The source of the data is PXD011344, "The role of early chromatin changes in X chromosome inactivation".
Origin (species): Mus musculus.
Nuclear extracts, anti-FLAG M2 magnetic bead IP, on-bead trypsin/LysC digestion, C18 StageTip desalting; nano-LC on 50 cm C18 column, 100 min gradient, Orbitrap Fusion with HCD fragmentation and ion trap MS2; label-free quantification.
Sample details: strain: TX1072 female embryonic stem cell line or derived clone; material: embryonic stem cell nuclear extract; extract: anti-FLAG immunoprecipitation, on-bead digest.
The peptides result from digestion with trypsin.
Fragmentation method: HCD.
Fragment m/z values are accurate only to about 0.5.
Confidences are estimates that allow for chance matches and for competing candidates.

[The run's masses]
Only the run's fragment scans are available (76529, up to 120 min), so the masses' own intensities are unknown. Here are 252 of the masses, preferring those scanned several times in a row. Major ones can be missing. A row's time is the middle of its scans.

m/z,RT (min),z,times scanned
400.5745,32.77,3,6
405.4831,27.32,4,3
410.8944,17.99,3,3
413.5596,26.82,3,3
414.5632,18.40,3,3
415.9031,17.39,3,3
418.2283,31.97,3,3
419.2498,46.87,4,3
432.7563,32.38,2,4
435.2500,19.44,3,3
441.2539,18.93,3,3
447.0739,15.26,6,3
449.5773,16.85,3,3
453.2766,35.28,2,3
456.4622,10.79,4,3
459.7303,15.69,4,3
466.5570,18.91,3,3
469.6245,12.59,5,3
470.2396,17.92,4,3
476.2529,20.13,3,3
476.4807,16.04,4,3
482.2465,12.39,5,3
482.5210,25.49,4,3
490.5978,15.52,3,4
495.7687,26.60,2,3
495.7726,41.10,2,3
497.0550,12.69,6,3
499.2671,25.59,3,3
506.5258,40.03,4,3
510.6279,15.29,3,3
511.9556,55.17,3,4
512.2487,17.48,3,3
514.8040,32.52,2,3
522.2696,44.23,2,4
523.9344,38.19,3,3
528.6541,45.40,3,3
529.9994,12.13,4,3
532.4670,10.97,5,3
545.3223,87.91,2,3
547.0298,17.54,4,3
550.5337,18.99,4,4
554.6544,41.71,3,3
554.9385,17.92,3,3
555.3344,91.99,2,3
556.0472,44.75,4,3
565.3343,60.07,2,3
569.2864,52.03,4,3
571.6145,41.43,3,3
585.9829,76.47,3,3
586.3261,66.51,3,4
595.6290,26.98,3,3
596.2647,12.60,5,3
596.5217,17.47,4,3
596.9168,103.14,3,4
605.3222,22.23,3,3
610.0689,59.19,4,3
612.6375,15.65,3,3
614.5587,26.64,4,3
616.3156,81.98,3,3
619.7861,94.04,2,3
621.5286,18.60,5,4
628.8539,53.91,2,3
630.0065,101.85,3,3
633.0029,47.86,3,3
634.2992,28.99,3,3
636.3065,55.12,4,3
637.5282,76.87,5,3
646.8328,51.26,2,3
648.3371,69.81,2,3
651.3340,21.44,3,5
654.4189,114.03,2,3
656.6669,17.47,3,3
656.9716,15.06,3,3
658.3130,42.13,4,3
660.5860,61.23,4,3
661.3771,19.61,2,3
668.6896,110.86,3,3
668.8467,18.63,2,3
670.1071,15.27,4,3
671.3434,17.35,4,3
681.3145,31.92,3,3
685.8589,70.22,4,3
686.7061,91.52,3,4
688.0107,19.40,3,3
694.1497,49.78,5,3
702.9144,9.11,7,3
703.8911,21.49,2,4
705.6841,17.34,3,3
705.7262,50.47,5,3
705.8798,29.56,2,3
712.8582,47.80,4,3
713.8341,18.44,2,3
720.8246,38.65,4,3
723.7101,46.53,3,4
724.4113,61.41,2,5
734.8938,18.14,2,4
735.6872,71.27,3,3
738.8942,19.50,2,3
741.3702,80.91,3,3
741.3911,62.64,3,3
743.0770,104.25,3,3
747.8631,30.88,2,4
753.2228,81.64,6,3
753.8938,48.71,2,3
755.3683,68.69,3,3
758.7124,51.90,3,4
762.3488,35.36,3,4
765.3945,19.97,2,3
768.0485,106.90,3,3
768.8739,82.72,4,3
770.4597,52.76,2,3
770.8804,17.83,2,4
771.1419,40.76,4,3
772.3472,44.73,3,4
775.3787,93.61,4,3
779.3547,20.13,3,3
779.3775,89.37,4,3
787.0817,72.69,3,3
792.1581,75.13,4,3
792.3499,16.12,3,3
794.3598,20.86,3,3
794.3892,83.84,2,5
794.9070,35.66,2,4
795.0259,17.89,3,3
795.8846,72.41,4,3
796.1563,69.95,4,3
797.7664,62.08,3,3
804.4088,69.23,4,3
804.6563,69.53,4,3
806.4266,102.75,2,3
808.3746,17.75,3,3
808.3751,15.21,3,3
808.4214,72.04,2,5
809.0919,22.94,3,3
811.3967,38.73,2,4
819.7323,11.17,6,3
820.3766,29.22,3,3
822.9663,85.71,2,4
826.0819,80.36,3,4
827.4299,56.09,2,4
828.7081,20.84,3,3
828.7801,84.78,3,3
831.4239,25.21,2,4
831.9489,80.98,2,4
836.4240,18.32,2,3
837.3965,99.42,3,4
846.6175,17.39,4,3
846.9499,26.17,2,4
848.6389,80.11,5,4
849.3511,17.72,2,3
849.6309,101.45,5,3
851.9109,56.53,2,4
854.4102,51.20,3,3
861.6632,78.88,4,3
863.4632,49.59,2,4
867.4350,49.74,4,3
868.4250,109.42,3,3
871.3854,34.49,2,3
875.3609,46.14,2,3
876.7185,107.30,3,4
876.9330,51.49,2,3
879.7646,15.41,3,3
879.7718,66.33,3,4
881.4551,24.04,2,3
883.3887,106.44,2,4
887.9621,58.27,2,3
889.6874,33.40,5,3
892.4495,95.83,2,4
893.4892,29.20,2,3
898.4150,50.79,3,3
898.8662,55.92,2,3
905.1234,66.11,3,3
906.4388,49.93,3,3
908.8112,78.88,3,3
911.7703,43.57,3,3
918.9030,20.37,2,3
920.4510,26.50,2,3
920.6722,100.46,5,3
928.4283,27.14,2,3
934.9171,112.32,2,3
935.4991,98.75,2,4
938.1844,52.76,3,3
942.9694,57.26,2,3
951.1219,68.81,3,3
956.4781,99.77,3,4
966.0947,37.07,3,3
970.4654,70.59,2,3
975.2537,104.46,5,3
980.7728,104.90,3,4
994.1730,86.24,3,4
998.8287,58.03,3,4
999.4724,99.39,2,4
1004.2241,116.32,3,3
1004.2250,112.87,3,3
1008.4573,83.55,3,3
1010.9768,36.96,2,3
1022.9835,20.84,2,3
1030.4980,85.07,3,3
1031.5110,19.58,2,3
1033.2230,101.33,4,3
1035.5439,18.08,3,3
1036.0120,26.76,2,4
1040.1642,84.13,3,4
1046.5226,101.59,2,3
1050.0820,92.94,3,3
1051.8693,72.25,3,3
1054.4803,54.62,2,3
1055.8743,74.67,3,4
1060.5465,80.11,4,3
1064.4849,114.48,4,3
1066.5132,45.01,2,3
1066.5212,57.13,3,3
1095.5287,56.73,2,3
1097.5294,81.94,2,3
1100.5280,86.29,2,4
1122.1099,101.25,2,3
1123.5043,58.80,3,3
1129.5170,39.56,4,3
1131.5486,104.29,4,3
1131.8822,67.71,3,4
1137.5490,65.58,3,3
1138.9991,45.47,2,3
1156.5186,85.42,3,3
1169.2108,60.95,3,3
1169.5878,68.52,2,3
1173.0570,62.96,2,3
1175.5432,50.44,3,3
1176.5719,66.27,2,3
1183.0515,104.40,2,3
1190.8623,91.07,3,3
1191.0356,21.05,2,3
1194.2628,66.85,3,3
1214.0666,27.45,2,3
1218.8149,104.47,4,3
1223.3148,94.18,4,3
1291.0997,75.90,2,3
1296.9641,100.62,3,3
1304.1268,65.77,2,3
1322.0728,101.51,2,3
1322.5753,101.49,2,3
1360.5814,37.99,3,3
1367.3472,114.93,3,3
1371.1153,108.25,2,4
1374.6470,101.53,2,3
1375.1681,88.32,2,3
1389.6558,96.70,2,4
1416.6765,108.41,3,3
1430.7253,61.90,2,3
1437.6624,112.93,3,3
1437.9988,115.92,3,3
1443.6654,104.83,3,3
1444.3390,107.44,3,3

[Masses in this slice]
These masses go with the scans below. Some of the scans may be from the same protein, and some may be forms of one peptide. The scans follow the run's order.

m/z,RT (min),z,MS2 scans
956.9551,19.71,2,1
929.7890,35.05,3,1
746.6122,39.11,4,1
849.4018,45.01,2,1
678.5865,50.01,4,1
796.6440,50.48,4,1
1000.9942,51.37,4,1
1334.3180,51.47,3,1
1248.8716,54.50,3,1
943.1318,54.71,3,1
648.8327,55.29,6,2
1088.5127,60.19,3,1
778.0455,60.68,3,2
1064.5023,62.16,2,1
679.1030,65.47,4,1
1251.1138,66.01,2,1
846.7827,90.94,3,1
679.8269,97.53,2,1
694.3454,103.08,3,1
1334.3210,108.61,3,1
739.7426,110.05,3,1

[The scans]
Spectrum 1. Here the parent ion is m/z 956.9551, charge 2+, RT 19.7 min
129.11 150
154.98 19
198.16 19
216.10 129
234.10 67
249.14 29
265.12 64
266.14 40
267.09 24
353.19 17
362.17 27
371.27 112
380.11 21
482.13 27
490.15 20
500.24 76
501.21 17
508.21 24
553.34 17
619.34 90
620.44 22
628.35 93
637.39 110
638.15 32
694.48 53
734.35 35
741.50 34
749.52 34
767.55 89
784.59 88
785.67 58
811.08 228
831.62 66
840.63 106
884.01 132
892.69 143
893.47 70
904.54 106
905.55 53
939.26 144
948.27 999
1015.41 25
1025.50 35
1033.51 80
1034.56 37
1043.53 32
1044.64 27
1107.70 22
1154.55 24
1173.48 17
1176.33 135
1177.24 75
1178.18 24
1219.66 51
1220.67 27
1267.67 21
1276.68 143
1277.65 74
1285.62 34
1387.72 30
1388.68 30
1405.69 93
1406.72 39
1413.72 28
Best match: EYSKEGWEYLKEHSK (very high)
Protein: MICOS complex subunit MIC13 (Micos13, Q8R404)
Peak assignments: 234.10 (y2), 371.27 (y3), 500.24 (y4), 628.35 (y5), 741.50 (y6), 904.54 (y7), 1033.51 (y8), 1219.66 (y9), 1276.68 (y10), 1405.69 (y11), 767.55 (y12²⁺), 811.08 (y13²⁺), 892.69 (y14²⁺), 380.11 (b3), 508.21 (b4), 637.39 (b5), 1285.62 (b10), 1413.72 (b11), 840.63 (b13²⁺), 129.11 (y1-H2O), 216.10 (y2-H2O), 353.19 (y3-H2O), 1387.72 (y11-H2O), 362.17 (b3-H2O), 490.15 (b4-H2O), 619.34 (b5-H2O), 1154.55 (b9-H2O), 1267.67 (b10-H2O), 265.12 (a2), 948.27 (precursor-H2O²⁺), 501.21 (y4 iso1), 620.44 (b5-H2O iso1), 905.55 (y7 iso1), 1034.56 (y8 iso1), 1220.67 (y9 iso1), 1277.65 (y10 iso1), 1406.72 (y11 iso1)

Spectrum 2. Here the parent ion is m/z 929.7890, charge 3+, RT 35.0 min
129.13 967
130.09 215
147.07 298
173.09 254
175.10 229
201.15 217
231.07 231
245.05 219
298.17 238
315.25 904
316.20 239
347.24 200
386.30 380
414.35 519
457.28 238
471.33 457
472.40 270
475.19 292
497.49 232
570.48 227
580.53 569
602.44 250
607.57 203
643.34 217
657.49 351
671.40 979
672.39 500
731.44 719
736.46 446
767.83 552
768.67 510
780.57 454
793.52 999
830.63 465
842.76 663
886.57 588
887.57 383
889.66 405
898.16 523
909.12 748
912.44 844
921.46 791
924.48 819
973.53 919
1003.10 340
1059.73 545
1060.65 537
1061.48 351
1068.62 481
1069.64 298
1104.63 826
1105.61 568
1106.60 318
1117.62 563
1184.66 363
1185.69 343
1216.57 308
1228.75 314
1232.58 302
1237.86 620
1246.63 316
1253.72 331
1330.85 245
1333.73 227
Best match: KWSAEEPKEEVELQMSSQPSTAPAK (very high)
Protein: Developmental pluripotency-associated protein 4 (Dppa4, Q8CCG4)
Peak assignments: 147.07 (y1), 386.30 (y4), 671.40 (y7), 886.57 (y9), 973.53 (y10), 1104.63 (y11), 1232.58 (y12), 602.44 (b5), 731.44 (b6), 657.49 (b11²⁺), 842.76 (b14²⁺), 767.83 (b20³⁺), 129.13 (y1-H2O), 201.15 (y2-NH3), 298.17 (b2-NH3 or y3-NH3), 315.25 (y3 or b2), 672.39 (y7 iso1), 887.57 (y9 iso1), 1105.61 (y11 iso1)

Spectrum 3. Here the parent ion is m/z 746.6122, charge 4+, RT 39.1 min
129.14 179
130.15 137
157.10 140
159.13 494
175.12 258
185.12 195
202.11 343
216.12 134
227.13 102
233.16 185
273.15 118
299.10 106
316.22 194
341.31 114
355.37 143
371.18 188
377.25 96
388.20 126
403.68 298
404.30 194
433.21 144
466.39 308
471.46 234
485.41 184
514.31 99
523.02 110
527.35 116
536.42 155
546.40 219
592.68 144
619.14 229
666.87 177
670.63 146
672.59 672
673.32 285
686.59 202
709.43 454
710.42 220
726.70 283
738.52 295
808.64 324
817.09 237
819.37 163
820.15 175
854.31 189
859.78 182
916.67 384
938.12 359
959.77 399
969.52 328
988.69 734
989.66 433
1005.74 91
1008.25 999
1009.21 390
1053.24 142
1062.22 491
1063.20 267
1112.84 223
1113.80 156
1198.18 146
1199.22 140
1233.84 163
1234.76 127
Best match: ASHHIYPYPSSQEDEEWLRPVMRR (high)
Protein: SWI/SNF complex subunit SMARCC1 (Smarcc1, P97496)
Peak assignments: 175.12 (y1), 808.64 (y12²⁺), 959.77 (y15²⁺), 1008.25 (y16²⁺), 672.59 (y16³⁺), 433.21 (b4), 546.40 (b5), 709.43 (b6), 355.37 (b6²⁺), 403.68 (b7²⁺), 969.52 (b8), 485.41 (b8²⁺), 686.59 (y10²⁺ or b17³⁺), 710.42 (b6 iso1)

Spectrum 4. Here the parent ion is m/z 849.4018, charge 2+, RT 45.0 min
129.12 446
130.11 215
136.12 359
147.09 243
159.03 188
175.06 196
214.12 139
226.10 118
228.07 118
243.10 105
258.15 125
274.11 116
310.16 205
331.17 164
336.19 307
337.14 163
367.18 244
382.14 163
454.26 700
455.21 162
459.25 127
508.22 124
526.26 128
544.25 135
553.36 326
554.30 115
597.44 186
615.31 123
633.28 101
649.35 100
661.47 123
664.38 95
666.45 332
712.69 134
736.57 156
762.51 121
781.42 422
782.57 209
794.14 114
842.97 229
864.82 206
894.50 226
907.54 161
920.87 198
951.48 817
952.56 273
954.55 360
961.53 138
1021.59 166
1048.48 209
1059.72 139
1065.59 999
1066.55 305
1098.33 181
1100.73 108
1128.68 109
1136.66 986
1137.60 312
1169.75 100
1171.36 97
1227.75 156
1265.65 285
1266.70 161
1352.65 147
Best match: SSGGGSEANGLDLVSGYK (very high)
Protein: Tight junction protein ZO-3 (Tjp3, Q9QXY1)
Peak assignments: 310.16 (y2), 367.18 (y3), 454.26 (y4), 553.36 (y5), 666.45 (y6), 781.42 (y7), 894.50 (y8), 951.48 (y9), 1065.59 (y10), 1136.66 (y11), 1265.65 (y12), 1352.65 (y13), 762.51 (y16²⁺), 175.06 (b2), 633.28 (b8), 129.12 (y1-H2O), 649.35 (y6-NH3), 214.12 (b3-H2O), 544.25 (b7-H2O), 615.31 (b8-H2O), 147.09 (y1 or a2), 136.12 (immonium Y), 455.21 (y4 iso1), 554.30 (y5 iso1), 782.57 (y7 iso1), 952.56 (y9 iso1), 1066.55 (y10 iso1), 1137.60 (y11 iso1), 1266.70 (y12 iso1)

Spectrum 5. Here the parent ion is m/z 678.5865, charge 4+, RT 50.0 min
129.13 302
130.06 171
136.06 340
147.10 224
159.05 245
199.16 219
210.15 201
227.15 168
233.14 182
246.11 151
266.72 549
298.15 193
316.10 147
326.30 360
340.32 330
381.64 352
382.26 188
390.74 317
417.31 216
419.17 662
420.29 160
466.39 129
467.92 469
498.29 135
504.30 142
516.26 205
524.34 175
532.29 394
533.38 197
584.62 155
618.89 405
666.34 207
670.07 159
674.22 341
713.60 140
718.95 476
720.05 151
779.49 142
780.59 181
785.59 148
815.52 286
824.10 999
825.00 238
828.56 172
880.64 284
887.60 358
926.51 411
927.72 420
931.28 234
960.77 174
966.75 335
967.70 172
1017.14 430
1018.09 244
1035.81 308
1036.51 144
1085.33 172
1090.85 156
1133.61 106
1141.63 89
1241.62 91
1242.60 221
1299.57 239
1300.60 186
Best match: HSGHLFTATIPLHGTSDSWYQEVK (very high)
Protein: Tight junction protein ZO-3 (Tjp3, Q9QXY1)
Peak assignments: 147.10 (y1), 246.11 (y2), 666.34 (y5), 1141.63 (y9), 1242.60 (y10), 1299.57 (y11), 718.95 (y12²⁺), 824.10 (y14²⁺), 880.64 (y15²⁺), 931.28 (y16²⁺), 966.75 (y17²⁺), 1017.14 (y18²⁺), 1090.85 (y19²⁺), 419.17 (b4), 210.15 (b4²⁺), 532.29 (b5), 266.72 (b5²⁺), 340.32 (b6²⁺), 390.74 (b7²⁺), 129.13 (y1-H2O), 1036.51 (y8-H2O), 504.30 (a5), 674.22 (precursor-H2O⁴⁺), 136.06 (immonium Y), 159.05 (immonium W), 420.29 (b4 iso1), 1300.60 (y11 iso1)

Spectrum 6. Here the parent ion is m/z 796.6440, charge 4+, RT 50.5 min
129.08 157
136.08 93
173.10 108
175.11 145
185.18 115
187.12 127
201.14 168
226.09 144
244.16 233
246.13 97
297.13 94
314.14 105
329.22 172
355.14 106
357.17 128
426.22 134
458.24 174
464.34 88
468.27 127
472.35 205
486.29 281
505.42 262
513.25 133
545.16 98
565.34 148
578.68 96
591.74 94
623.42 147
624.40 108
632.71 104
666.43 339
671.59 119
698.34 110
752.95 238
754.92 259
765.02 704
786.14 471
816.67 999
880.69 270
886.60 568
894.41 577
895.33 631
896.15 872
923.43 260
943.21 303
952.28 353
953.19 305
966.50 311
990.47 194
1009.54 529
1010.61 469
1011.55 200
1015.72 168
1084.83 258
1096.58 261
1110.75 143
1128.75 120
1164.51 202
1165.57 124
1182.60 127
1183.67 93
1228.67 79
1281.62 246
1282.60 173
Best match: GEGLEPQAESPSVLGTPISTHSPPSQQPEAR (very high)
Protein: Rho GTPase-activating protein 21 (Arhgap21, Q6DFV3)
Peak assignments: 175.11 (y1), 246.13 (y2), 472.35 (y4), 1009.54 (y9), 505.42 (y9²⁺), 1096.58 (y10), 816.67 (y15²⁺), 578.68 (y16³⁺), 895.33 (y17²⁺), 952.28 (y18²⁺), 187.12 (b2), 244.16 (b3), 357.17 (b4), 486.29 (b5), 1182.60 (b12), 1281.62 (b13), 886.60 (y17-H2O²⁺), 226.09 (b3-H2O), 468.27 (b5-H2O), 565.34 (b6-H2O), 1164.51 (b12-H2O), 329.22 (a4), 458.24 (a5), 943.21 (y27³⁺ or y18-H2O²⁺), 1183.67 (b12 iso1), 1282.60 (b13 iso1)

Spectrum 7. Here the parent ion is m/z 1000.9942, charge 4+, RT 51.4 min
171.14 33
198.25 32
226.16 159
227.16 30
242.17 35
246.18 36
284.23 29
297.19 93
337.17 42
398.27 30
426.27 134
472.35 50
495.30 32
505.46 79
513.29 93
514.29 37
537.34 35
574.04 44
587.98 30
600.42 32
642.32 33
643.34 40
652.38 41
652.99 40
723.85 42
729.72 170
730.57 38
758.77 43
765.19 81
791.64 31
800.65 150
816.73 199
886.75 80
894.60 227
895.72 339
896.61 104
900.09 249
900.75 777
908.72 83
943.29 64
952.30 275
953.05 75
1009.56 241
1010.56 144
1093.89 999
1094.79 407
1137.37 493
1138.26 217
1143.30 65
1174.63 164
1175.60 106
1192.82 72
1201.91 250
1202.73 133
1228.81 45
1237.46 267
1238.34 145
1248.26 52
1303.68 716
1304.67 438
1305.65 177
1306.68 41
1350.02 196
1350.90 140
Against scan 6, this peptide measures about 817.40 Da heavier. The peaks in common include scan 6's y2, y4, y9, y9²⁺, y15²⁺, y17²⁺ and y18²⁺. Shifted by that mass: that scan's b4 to 1174.63 (b12 here), b5 to 1303.68 (b13 here).
Best match: TSASDLSRGEGLEPQAESPSVLGTPISTHSPPSQQPEAR (high)
Protein: Rho GTPase-activating protein 21 (Arhgap21, Q6DFV3)
Peak assignments: 246.18 (y2), 472.35 (y4), 600.42 (y5), 1009.56 (y9), 505.46 (y9²⁺), 816.73 (y15²⁺), 895.72 (y17²⁺), 952.30 (y18²⁺), 1093.89 (y21²⁺), 729.72 (y21³⁺), 1137.37 (y22²⁺), 1201.91 (y23²⁺), 1237.46 (y24²⁺), 1350.02 (y26²⁺), 1248.26 (y36³⁺), 1174.63 (b12), 587.98 (b12²⁺), 1303.68 (b13), 652.38 (b13²⁺), 765.19 (b15²⁺), 800.65 (b16²⁺), 908.72 (b18²⁺), 1192.82 (y23-H2O²⁺), 171.14 (b2-H2O), 242.17 (b3-H2O), 1010.56 (y9 iso1), 1175.60 (b12 iso1), 1304.67 (b13 iso1)

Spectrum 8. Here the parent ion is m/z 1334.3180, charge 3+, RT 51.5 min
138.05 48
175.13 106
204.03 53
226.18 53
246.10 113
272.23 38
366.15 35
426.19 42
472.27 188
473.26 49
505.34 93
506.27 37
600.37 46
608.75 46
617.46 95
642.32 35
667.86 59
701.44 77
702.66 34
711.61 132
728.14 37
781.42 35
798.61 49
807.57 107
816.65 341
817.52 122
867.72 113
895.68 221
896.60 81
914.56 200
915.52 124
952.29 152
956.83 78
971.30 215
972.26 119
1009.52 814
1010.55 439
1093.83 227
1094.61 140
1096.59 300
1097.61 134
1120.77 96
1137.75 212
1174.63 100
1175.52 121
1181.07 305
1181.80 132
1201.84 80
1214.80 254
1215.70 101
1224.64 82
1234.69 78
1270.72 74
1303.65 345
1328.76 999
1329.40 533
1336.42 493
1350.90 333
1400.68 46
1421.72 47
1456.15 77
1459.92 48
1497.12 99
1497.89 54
Same neutral mass as scan 7, in a different charge state and at about the same time. Shared peaks include scan 7's y5, y9, y9²⁺, y15²⁺, y17²⁺, y18²⁺, y21²⁺ and y23²⁺.
Best match: TSASDLSRGEGLEPQAESPSVLGTPISTHSPPSQQPEAR (very high)
Protein: Rho GTPase-activating protein 21 (Arhgap21, Q6DFV3)
Peak assignments: 175.13 (y1), 246.10 (y2), 472.27 (y4), 600.37 (y5), 1009.52 (y9), 505.34 (y9²⁺), 1096.59 (y10), 617.46 (y11²⁺), 667.86 (y12²⁺), 1421.72 (y13), 711.61 (y13²⁺), 816.65 (y15²⁺), 895.68 (y17²⁺), 952.29 (y18²⁺), 1093.83 (y21²⁺), 1201.84 (y23²⁺), 1181.07 (y34³⁺), 1174.63 (b12), 1303.65 (b13), 1400.68 (b14), 956.83 (b19²⁺), 1497.12 (b30²⁺), 1328.76 (precursor-H2O³⁺), 473.26 (y4 iso1), 1010.55 (y9 iso1), 1097.61 (y10 iso1)

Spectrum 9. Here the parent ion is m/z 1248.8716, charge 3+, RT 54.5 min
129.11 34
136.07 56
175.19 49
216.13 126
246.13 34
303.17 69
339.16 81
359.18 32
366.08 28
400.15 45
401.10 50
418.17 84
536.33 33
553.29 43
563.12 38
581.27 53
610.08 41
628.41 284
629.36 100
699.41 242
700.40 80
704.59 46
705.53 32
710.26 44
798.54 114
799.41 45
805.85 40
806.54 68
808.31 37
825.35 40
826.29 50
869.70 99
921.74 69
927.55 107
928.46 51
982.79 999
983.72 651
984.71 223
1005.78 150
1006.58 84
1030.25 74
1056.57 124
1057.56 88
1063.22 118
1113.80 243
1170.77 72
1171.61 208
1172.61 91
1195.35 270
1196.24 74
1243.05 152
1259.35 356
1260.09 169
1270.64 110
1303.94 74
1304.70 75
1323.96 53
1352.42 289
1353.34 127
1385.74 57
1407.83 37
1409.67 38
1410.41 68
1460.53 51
Best match: TNSDYEDTDGEGAYTDREGGPQDVDEEVAPTALAR at M+1 (low); TNSDYEDTDGEGAYTDREGGPQ[Deamidated]DVDEEVAPTALAR (very low)
A deamidated peptide is hard to tell from a heavier isotope of the unmodified one.
Protein: Tight junction protein ZO-3 (Tjp3, Q9QXY1), if the peptide is right
Peak assignments, taking the likeliest candidate: 175.19 (y1), 246.13 (y2), 359.18 (y3), 628.41 (y6), 699.41 (y7), 798.54 (y8), 927.55 (y9), 1056.57 (y10), 1171.61 (y11), 1270.64 (y12), 1385.74 (y13), 805.85 (y15²⁺), 1005.78 (y19²⁺), 1063.22 (y20²⁺), 1113.80 (y21²⁺), 1195.35 (y22²⁺), 1259.35 (y24²⁺), 1352.42 (y26²⁺), 1409.67 (y27²⁺), 216.13 (b2), 303.17 (b3), 418.17 (b4), 581.27 (b5), 710.26 (b6), 825.35 (b7), 400.15 (b4-H2O), 401.10 (b4-NH3), 563.12 (b5-H2O), 808.31 (b7-NH3), 553.29 (a5), 136.07 (immonium Y), 629.36 (y6 iso1), 700.40 (y7 iso1), 799.41 (y8 iso1), 928.46 (y9 iso1), 1057.56 (y10 iso1), 1172.61 (y11 iso1)

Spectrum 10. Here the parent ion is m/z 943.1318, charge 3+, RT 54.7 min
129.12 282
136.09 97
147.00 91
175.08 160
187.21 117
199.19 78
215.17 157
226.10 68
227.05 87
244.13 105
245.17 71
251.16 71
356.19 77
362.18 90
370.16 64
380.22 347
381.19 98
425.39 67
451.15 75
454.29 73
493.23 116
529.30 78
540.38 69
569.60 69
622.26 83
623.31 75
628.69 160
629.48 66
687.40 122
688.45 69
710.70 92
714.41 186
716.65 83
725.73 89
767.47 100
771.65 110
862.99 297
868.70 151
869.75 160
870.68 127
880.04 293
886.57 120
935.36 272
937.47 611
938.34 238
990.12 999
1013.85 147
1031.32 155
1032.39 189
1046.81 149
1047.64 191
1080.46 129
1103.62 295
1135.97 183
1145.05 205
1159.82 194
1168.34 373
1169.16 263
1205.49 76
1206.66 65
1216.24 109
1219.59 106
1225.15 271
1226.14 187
Best match: ELHIEILSSPHYSANGNYDHVLYR (very high)
Protein: Peroxisomal ATPase PEX6 (Pex6, Q99LC9)
Peak assignments: 175.08 (y1), 451.15 (y3), 687.40 (y5), 540.38 (y8²⁺), 990.12 (y17²⁺), 1046.81 (y18²⁺), 1103.62 (y19²⁺), 1168.34 (y20²⁺), 380.22 (b3), 493.23 (b4), 622.26 (b5), 935.36 (b8), 710.70 (b12²⁺), 1013.85 (b18²⁺), 362.18 (b3-H2O), 215.17 (a2), 937.47 (precursor-H2O³⁺), 136.09 (immonium Y), 381.19 (b3 iso1), 688.45 (y5 iso1)

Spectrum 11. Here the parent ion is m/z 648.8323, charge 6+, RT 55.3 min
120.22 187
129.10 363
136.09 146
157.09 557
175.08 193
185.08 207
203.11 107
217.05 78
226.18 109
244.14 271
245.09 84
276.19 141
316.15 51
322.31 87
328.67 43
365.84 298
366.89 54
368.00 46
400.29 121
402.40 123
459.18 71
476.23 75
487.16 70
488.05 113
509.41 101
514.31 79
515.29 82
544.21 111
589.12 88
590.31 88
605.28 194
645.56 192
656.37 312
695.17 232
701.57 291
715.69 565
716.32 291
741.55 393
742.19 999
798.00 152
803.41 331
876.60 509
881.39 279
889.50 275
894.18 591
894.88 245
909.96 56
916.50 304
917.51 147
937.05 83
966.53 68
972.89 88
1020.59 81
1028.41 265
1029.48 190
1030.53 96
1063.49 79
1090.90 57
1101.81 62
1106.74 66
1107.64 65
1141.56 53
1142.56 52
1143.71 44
Best match: FINDFKGLISNMTINSTVLTNWTVFPLNTEAMVR at M+1 (very low); REHDAQ[Deamidated]IVHIAM[Oxidation]EAGLRISPEQWSSLLYGDLAHK (very low); REHDAQIVHIAM[Oxidation]EAGLRISPEQWSSLLYGDLAHK at M+1 (very low)
Peak assignments, taking the likeliest candidate: 175.08 (y1), 203.11 (y3²⁺), 476.23 (y4), 605.28 (y5), 741.55 (b13²⁺), 798.00 (b14²⁺), 157.09 (y1-H2O), 803.41 (y7-NH3), 916.50 (y8-NH3), 1020.59 (a9), 120.22 (immonium F)

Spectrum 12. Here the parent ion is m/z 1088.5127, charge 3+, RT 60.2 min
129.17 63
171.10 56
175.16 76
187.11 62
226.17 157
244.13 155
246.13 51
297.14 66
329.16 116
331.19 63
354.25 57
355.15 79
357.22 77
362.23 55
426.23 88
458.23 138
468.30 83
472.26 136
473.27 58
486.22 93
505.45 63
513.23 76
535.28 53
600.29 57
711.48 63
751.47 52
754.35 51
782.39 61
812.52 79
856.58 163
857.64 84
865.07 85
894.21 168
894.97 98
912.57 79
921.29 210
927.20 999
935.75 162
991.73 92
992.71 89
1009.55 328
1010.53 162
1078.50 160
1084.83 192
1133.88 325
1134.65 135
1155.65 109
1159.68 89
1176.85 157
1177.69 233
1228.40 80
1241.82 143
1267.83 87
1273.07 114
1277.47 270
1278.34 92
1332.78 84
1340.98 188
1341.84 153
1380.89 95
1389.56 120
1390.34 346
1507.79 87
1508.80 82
Relative to scan 6, this peptide measures about 79.97 Da heavier. Recurring here: scan 6's b2, b3, b5, y1, y2, y4, y9 and y9²⁺. Moved by the same mass, divided by the ion's charge: scan 6's y15²⁺ to 856.58, y17²⁺ to 935.75.
Best match: GEGLEPQAESPSVLGTPISTHS[Phospho]PPSQQPEAR (high)
Protein: Rho GTPase-activating protein 21 (Arhgap21, Q6DFV3)
Peak assignments: 175.16 (y1), 246.13 (y2), 472.26 (y4), 600.29 (y5), 912.57 (y8), 1009.55 (y9), 505.45 (y9²⁺), 751.47 (y13²⁺), 856.58 (y15²⁺), 935.75 (y17²⁺), 1133.88 (y21²⁺), 1241.82 (y23²⁺), 1277.47 (y24²⁺), 1389.56 (y26²⁺), 927.20 (y26³⁺), 187.11 (b2), 244.13 (b3), 486.22 (b5), 782.39 (b8), 1332.78 (b26²⁺), 1228.40 (y24-H3PO4²⁺), 1380.89 (y26-H2O²⁺), 226.17 (b3-H2O), 468.30 (b5-H2O), 329.16 (a4), 458.23 (a5), 754.35 (a8), 1078.50 (y10-H3PO4 or b11-NH3), 1084.83 (y21-H3PO4²⁺ or y20²⁺), 1340.98 (y26-H3PO4²⁺ or y25²⁺), 473.27 (y4 iso1), 1010.53 (y9 iso1)

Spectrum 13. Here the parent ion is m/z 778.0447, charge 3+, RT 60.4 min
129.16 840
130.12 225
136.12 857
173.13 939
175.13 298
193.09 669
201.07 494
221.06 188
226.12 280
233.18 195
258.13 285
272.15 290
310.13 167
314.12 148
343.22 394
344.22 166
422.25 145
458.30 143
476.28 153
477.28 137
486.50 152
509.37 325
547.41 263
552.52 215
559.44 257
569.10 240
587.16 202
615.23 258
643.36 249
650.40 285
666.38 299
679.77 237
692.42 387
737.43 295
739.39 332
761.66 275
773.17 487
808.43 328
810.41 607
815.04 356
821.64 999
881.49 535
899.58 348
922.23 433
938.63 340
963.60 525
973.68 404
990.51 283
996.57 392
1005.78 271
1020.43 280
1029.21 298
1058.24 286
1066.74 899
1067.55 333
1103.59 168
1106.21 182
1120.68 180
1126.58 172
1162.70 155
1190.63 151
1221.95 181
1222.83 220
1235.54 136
Best match: SLGQAYRELGNFDAATESFQK (very high)
Protein: Tetratricopeptide repeat domain 13 (Ttc13, A0A1L1SSC7)
Peak assignments: 422.25 (y3), 509.37 (y4), 739.39 (y6), 810.41 (y7), 881.49 (y8), 996.57 (y9), 938.63 (y16²⁺), 692.42 (y18³⁺), 1066.74 (y19²⁺), 201.07 (b2), 258.13 (b3), 129.16 (y1-H2O), 1126.58 (y10-NH3), 173.13 (a2), 136.12 (immonium Y)

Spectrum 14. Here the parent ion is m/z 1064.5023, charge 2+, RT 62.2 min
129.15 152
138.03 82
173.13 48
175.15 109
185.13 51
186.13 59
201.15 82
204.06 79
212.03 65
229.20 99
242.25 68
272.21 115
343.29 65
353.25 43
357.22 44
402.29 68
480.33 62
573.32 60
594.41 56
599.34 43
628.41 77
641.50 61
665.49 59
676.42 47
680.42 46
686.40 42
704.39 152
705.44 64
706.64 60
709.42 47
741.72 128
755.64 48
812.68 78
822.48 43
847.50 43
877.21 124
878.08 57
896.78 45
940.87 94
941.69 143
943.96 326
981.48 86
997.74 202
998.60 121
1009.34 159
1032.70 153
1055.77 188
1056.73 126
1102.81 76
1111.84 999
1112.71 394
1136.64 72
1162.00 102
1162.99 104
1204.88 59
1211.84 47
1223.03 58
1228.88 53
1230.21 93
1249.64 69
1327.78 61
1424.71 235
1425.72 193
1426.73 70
Best match: KLTTEMPEEFEIAESMSR (very high)
Protein: Tight junction protein ZO-3 (Tjp3, Q9QXY1)
Peak assignments: 175.15 (y1), 480.33 (y4), 680.42 (y6), 1327.78 (y11), 1424.71 (y12), 943.96 (y16²⁺), 242.25 (b2), 343.29 (b3), 573.32 (b5), 704.39 (b6), 686.40 (b6-H2O), 676.42 (a6), 1055.77 (precursor-H2O²⁺), 705.44 (b6 iso1), 1425.72 (y12 iso1)

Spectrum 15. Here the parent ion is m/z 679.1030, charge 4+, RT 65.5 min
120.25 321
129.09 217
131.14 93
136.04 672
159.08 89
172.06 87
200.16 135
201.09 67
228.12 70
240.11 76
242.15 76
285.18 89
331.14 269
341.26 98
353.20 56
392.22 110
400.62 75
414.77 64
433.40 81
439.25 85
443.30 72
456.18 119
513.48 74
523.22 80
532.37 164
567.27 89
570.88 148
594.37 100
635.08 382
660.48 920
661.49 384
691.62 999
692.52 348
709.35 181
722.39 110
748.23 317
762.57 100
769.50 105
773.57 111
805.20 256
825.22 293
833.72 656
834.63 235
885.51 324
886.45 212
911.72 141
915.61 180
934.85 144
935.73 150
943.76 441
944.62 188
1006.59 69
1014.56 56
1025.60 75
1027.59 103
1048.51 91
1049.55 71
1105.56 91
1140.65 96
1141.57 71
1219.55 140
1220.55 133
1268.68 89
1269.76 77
Best match: KYFQNFGYGNIIQDDHIPFLRK (very high)
Protein: Glutaminyl-peptide cyclotransferase (Qpct, Q9CYK2)
Peak assignments: 660.48 (y5), 773.57 (y6), 1025.60 (y8), 513.48 (y8²⁺), 1140.65 (y9), 570.88 (y9²⁺), 1268.68 (y10), 635.08 (y10²⁺), 691.62 (y11²⁺), 748.23 (y12²⁺), 805.20 (y13²⁺), 833.72 (y14²⁺), 943.76 (y16²⁺), 439.25 (b3), 567.27 (b4), 341.26 (b5²⁺), 414.77 (b6²⁺), 885.51 (b7), 443.30 (b7²⁺), 1048.51 (b8), 1105.56 (b9), 1219.55 (b10), 1027.59 (b17²⁺), 129.09 (y1-H2O), 285.18 (y2-H2O), 120.25 (immonium F), 136.04 (immonium Y), 661.49 (y5 iso1), 886.45 (b7 iso1), 1049.55 (b8 iso1), 1141.57 (y9 iso1), 1220.55 (b10 iso1), 1269.76 (y10 iso1)

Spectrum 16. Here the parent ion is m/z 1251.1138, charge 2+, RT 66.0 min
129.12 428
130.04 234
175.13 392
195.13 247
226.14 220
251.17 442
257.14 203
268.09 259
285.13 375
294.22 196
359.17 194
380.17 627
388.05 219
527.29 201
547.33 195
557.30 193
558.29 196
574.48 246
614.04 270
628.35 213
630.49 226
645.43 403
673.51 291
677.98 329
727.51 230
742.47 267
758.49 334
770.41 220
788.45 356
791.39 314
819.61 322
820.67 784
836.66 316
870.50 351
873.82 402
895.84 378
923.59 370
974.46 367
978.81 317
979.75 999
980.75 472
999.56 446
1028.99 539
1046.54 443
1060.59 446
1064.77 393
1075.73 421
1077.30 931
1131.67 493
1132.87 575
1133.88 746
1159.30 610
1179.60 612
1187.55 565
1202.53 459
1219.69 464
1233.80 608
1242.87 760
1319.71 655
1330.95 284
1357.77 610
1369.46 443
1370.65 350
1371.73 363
Best match: IHEFKDVTGNTEWWLAEVNGR (very high)
Protein: Dynamin-binding protein (Dnmbp, Q6TXD4)
Peak assignments: 175.13 (y1), 574.48 (y5), 645.43 (y6), 758.49 (y7), 630.49 (y10²⁺), 251.17 (b2), 380.17 (b3), 527.29 (b4), 770.41 (b6), 1371.73 (b12), 557.30 (y5-NH3), 628.35 (y6-NH3), 742.47 (a6)

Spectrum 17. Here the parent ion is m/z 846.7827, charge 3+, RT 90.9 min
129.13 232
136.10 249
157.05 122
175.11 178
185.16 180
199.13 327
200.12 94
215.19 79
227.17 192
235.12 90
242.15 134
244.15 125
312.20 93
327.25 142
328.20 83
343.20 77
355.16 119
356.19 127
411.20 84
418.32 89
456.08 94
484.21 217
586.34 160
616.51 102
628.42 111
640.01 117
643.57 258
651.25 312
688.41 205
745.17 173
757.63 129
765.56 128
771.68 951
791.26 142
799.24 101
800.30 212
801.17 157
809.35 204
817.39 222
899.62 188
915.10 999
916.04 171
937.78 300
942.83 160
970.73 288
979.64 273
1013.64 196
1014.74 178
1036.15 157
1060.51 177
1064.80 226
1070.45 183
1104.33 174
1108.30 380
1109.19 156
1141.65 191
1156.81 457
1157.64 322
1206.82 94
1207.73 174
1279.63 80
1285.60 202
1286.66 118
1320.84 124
Best match: LLPSGLEPDQPLHLDVEGGPLWR (very high)
Protein: a variant or close relative of Centrosomal protein of 68 kDa (Cep68, Q8C0D9)
Peak assignments: 175.11 (y1), 628.42 (y5), 1141.65 (y10), 640.01 (y11²⁺), 745.17 (y13²⁺), 915.10 (y16²⁺), 979.64 (y17²⁺), 1036.15 (y18²⁺), 1064.80 (y19²⁺), 1108.30 (y20²⁺), 1156.81 (y21²⁺), 771.68 (y21³⁺), 227.17 (b2), 411.20 (b4), 157.05 (y1-H2O), 199.13 (a2), 809.35 (y22³⁺ or y14²⁺)

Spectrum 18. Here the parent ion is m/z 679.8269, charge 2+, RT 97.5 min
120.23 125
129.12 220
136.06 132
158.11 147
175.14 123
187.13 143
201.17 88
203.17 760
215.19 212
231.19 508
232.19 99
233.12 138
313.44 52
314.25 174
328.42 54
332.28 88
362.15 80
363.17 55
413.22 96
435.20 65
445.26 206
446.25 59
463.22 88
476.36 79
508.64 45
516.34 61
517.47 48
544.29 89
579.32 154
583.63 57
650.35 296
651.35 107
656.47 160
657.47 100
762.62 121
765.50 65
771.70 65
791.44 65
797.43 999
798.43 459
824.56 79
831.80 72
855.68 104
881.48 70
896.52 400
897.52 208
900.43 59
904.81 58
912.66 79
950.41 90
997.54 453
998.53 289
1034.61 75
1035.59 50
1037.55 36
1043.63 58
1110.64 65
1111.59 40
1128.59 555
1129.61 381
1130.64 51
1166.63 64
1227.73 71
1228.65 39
Best match: MVMTVFACLMGR (very high)
Protein: Plastin-3 (Pls3, Q99K51)
Peak assignments: 175.14 (y1), 232.19 (y2), 476.36 (y4), 579.32 (y5), 650.35 (y6), 797.43 (y7), 896.52 (y8), 997.54 (y9), 1128.59 (y10), 1227.73 (y11), 231.19 (b2), 362.15 (b3), 463.22 (b4), 158.11 (y1-NH3), 215.19 (y2-NH3), 1110.64 (y10-H2O), 445.26 (b4-H2O), 544.29 (b5-H2O), 1166.63 (b11-H2O), 203.17 (a2), 435.20 (a4), 120.23 (immonium F), 651.35 (y6 iso1), 798.43 (y7 iso1), 897.52 (y8 iso1), 998.53 (y9 iso1), 1129.61 (y10 iso1), 1228.65 (y11 iso1)

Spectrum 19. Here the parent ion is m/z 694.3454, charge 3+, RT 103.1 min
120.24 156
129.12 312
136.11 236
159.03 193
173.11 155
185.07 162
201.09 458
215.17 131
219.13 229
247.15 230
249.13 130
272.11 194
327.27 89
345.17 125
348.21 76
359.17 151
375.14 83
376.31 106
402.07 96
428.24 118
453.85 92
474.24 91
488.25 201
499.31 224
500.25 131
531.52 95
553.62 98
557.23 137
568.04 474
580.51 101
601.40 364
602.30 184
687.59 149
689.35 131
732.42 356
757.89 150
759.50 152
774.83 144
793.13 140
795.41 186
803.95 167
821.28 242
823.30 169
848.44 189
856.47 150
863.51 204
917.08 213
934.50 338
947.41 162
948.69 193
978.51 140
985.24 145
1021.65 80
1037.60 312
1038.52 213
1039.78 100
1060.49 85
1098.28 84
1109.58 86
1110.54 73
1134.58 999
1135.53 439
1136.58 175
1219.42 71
Best match: VFVGATDSAVPCAMMLELAR (very high)
Protein: Glutaminyl-peptide cyclotransferase (Qpct, Q9CYK2)
Peak assignments: 359.17 (y3), 488.25 (y4), 601.40 (y5), 732.42 (y6), 863.51 (y7), 934.50 (y8), 1037.60 (y9), 1134.58 (y10), 568.04 (y10²⁺), 247.15 (b2), 848.44 (b9), 947.41 (b10), 795.41 (y15-H2O²⁺), 557.23 (b6-H2O), 219.13 (a2), 474.24 (b5 or b10²⁺), 120.24 (immonium F), 602.30 (y5 iso1), 1038.52 (y9 iso1), 1135.53 (y10 iso1)

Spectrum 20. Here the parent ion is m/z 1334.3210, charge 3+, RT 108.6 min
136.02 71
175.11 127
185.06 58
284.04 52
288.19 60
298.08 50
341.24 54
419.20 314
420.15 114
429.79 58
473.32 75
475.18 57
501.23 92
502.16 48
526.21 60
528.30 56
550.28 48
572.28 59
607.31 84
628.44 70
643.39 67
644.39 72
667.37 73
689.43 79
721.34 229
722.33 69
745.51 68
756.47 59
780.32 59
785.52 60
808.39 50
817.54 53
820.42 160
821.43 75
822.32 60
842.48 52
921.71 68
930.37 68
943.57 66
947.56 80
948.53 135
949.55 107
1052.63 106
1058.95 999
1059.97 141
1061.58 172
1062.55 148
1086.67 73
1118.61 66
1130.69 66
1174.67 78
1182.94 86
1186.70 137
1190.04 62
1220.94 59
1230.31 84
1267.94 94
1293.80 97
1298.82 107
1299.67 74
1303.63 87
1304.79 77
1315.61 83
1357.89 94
Best match: LAGGNDVGIFVSGVQAGSPADGQGIQEGDEILQVNGMPFR at M+1 (low); LAGGNDVGIFVSGVQAGSPADGQGIQ[Deamidated]EGDEILQVNGMPFR (very low); LAGGNDVGIFVSGVQAGSPADGQ[Deamidated]GIQEGDEILQVNGMPFR (very low)
Protein: Tight junction protein ZO-3 (Tjp3, Q9QXY1), if the peptide is right
Peak assignments, taking the likeliest candidate: 175.11 (y1), 419.20 (y3), 550.28 (y4), 607.31 (y5), 721.34 (y6), 820.42 (y7), 948.53 (y8), 1061.58 (y9), 1174.67 (y10), 1303.63 (y11), 1293.80 (y25²⁺), 1357.89 (y26²⁺), 185.06 (b2), 528.30 (b6), 1130.69 (b12), 930.37 (y8-H2O), 667.37 (b8-NH3), 780.32 (b9-NH3), 420.15 (y3 iso1), 722.33 (y6 iso1), 821.43 (y7 iso1), 1304.79 (y11 iso1)

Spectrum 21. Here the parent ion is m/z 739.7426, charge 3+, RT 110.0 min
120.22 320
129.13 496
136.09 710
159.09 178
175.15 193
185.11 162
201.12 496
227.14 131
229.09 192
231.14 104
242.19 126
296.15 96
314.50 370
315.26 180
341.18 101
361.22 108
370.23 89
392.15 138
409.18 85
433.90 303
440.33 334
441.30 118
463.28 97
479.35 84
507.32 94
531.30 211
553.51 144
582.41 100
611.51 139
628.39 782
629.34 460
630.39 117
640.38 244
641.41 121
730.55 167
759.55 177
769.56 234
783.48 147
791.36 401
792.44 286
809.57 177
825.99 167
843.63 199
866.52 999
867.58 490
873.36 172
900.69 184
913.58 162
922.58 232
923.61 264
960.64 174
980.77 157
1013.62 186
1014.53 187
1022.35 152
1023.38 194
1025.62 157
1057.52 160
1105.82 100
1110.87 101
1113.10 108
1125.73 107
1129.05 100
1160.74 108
Best match: VLQQLQVFTFFPESLPAPR (very high)
Protein: Dynamin-binding protein (Dnmbp, Q6TXD4)
Peak assignments: 175.15 (y1), 440.33 (y4), 553.51 (y5), 640.38 (y6), 769.56 (y7), 866.52 (y8), 433.90 (y8²⁺), 1013.62 (y9), 507.32 (y9²⁺), 1160.74 (y10), 341.18 (b3), 582.41 (b5), 809.57 (b7), 1022.35 (b18²⁺), 120.22 (immonium F), 441.30 (y4 iso1), 641.41 (y6 iso1), 867.58 (y8 iso1)

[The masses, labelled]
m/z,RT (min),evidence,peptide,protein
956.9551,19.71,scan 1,EYSKEGWEYLKEHSK,Micos13
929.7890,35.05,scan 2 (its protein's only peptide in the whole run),KWSAEEPKEEVELQMSSQPSTAPAK,Dppa4 (rests on one peptide)
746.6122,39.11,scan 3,ASHHIYPYPSSQEDEEWLRPVMRR,Smarcc1
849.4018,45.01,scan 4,SSGGGSEANGLDLVSGYK,Tjp3
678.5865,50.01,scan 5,HSGHLFTATIPLHGTSDSWYQEVK,Tjp3
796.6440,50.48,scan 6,GEGLEPQAESPSVLGTPISTHSPPSQQPEAR,Arhgap21
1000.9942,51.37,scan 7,TSASDLSRGEGLEPQAESPSVLGTPISTHSPPSQQPEAR,Arhgap21
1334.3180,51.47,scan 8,TSASDLSRGEGLEPQAESPSVLGTPISTHSPPSQQPEAR,Arhgap21
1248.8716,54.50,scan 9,TNSDYEDTDGEGAYTDREGGPQDVDEEVAPTALAR at M+1 (uncertain),"Tjp3, if the peptide is right"
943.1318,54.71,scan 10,ELHIEILSSPHYSANGNYDHVLYR,Pex6
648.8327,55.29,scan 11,FINDFKGLISNMTINSTVLTNWTVFPLNTEAMVR at M+1 (only a guess),-
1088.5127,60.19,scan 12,GEGLEPQAESPSVLGTPISTHS[Phospho]PPSQQPEAR,Arhgap21
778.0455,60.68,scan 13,SLGQAYRELGNFDAATESFQK,Ttc13
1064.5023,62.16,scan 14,KLTTEMPEEFEIAESMSR,Tjp3
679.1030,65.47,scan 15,KYFQNFGYGNIIQDDHIPFLRK,Qpct
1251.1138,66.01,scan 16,IHEFKDVTGNTEWWLAEVNGR,Dnmbp
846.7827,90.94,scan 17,LLPSGLEPDQPLHLDVEGGPLWR,a variant or close relative of Cep68
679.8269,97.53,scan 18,MVMTVFACLMGR,Pls3
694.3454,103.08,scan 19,VFVGATDSAVPCAMMLELAR,Qpct
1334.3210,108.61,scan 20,LAGGNDVGIFVSGVQAGSPADGQGIQEGDEILQVNGMPFR at M+1 (only a guess),"Tjp3, if the peptide is right"
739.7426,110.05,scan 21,VLQQLQVFTFFPESLPAPR,Dnmbp

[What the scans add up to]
- Scans 4, 5 and 14: 3 peptides of Tight junction protein ZO-3 (Tjp3, Q9QXY1). These scans cover residues 156-173, 627-644 and 727-750 of its 905 residues. Scans 9 and 20 may belong here too.
- Scans 6, 7, 8 and 12: 2 peptides of Rho GTPase-activating protein 21 (Arhgap21, Q6DFV3). These scans cover residues 1847-1885 of its 1945 residues.
- Scans 15 and 19: 2 peptides of Glutaminyl-peptide cyclotransferase (Qpct, Q9CYK2). These scans cover residues 154-173 and 293-314 of its 362 residues.
- Scans 16 and 21: 2 peptides of Dynamin-binding protein (Dnmbp, Q6TXD4). These scans cover residues 1231-1249 and 1545-1565 of its 1580 residues.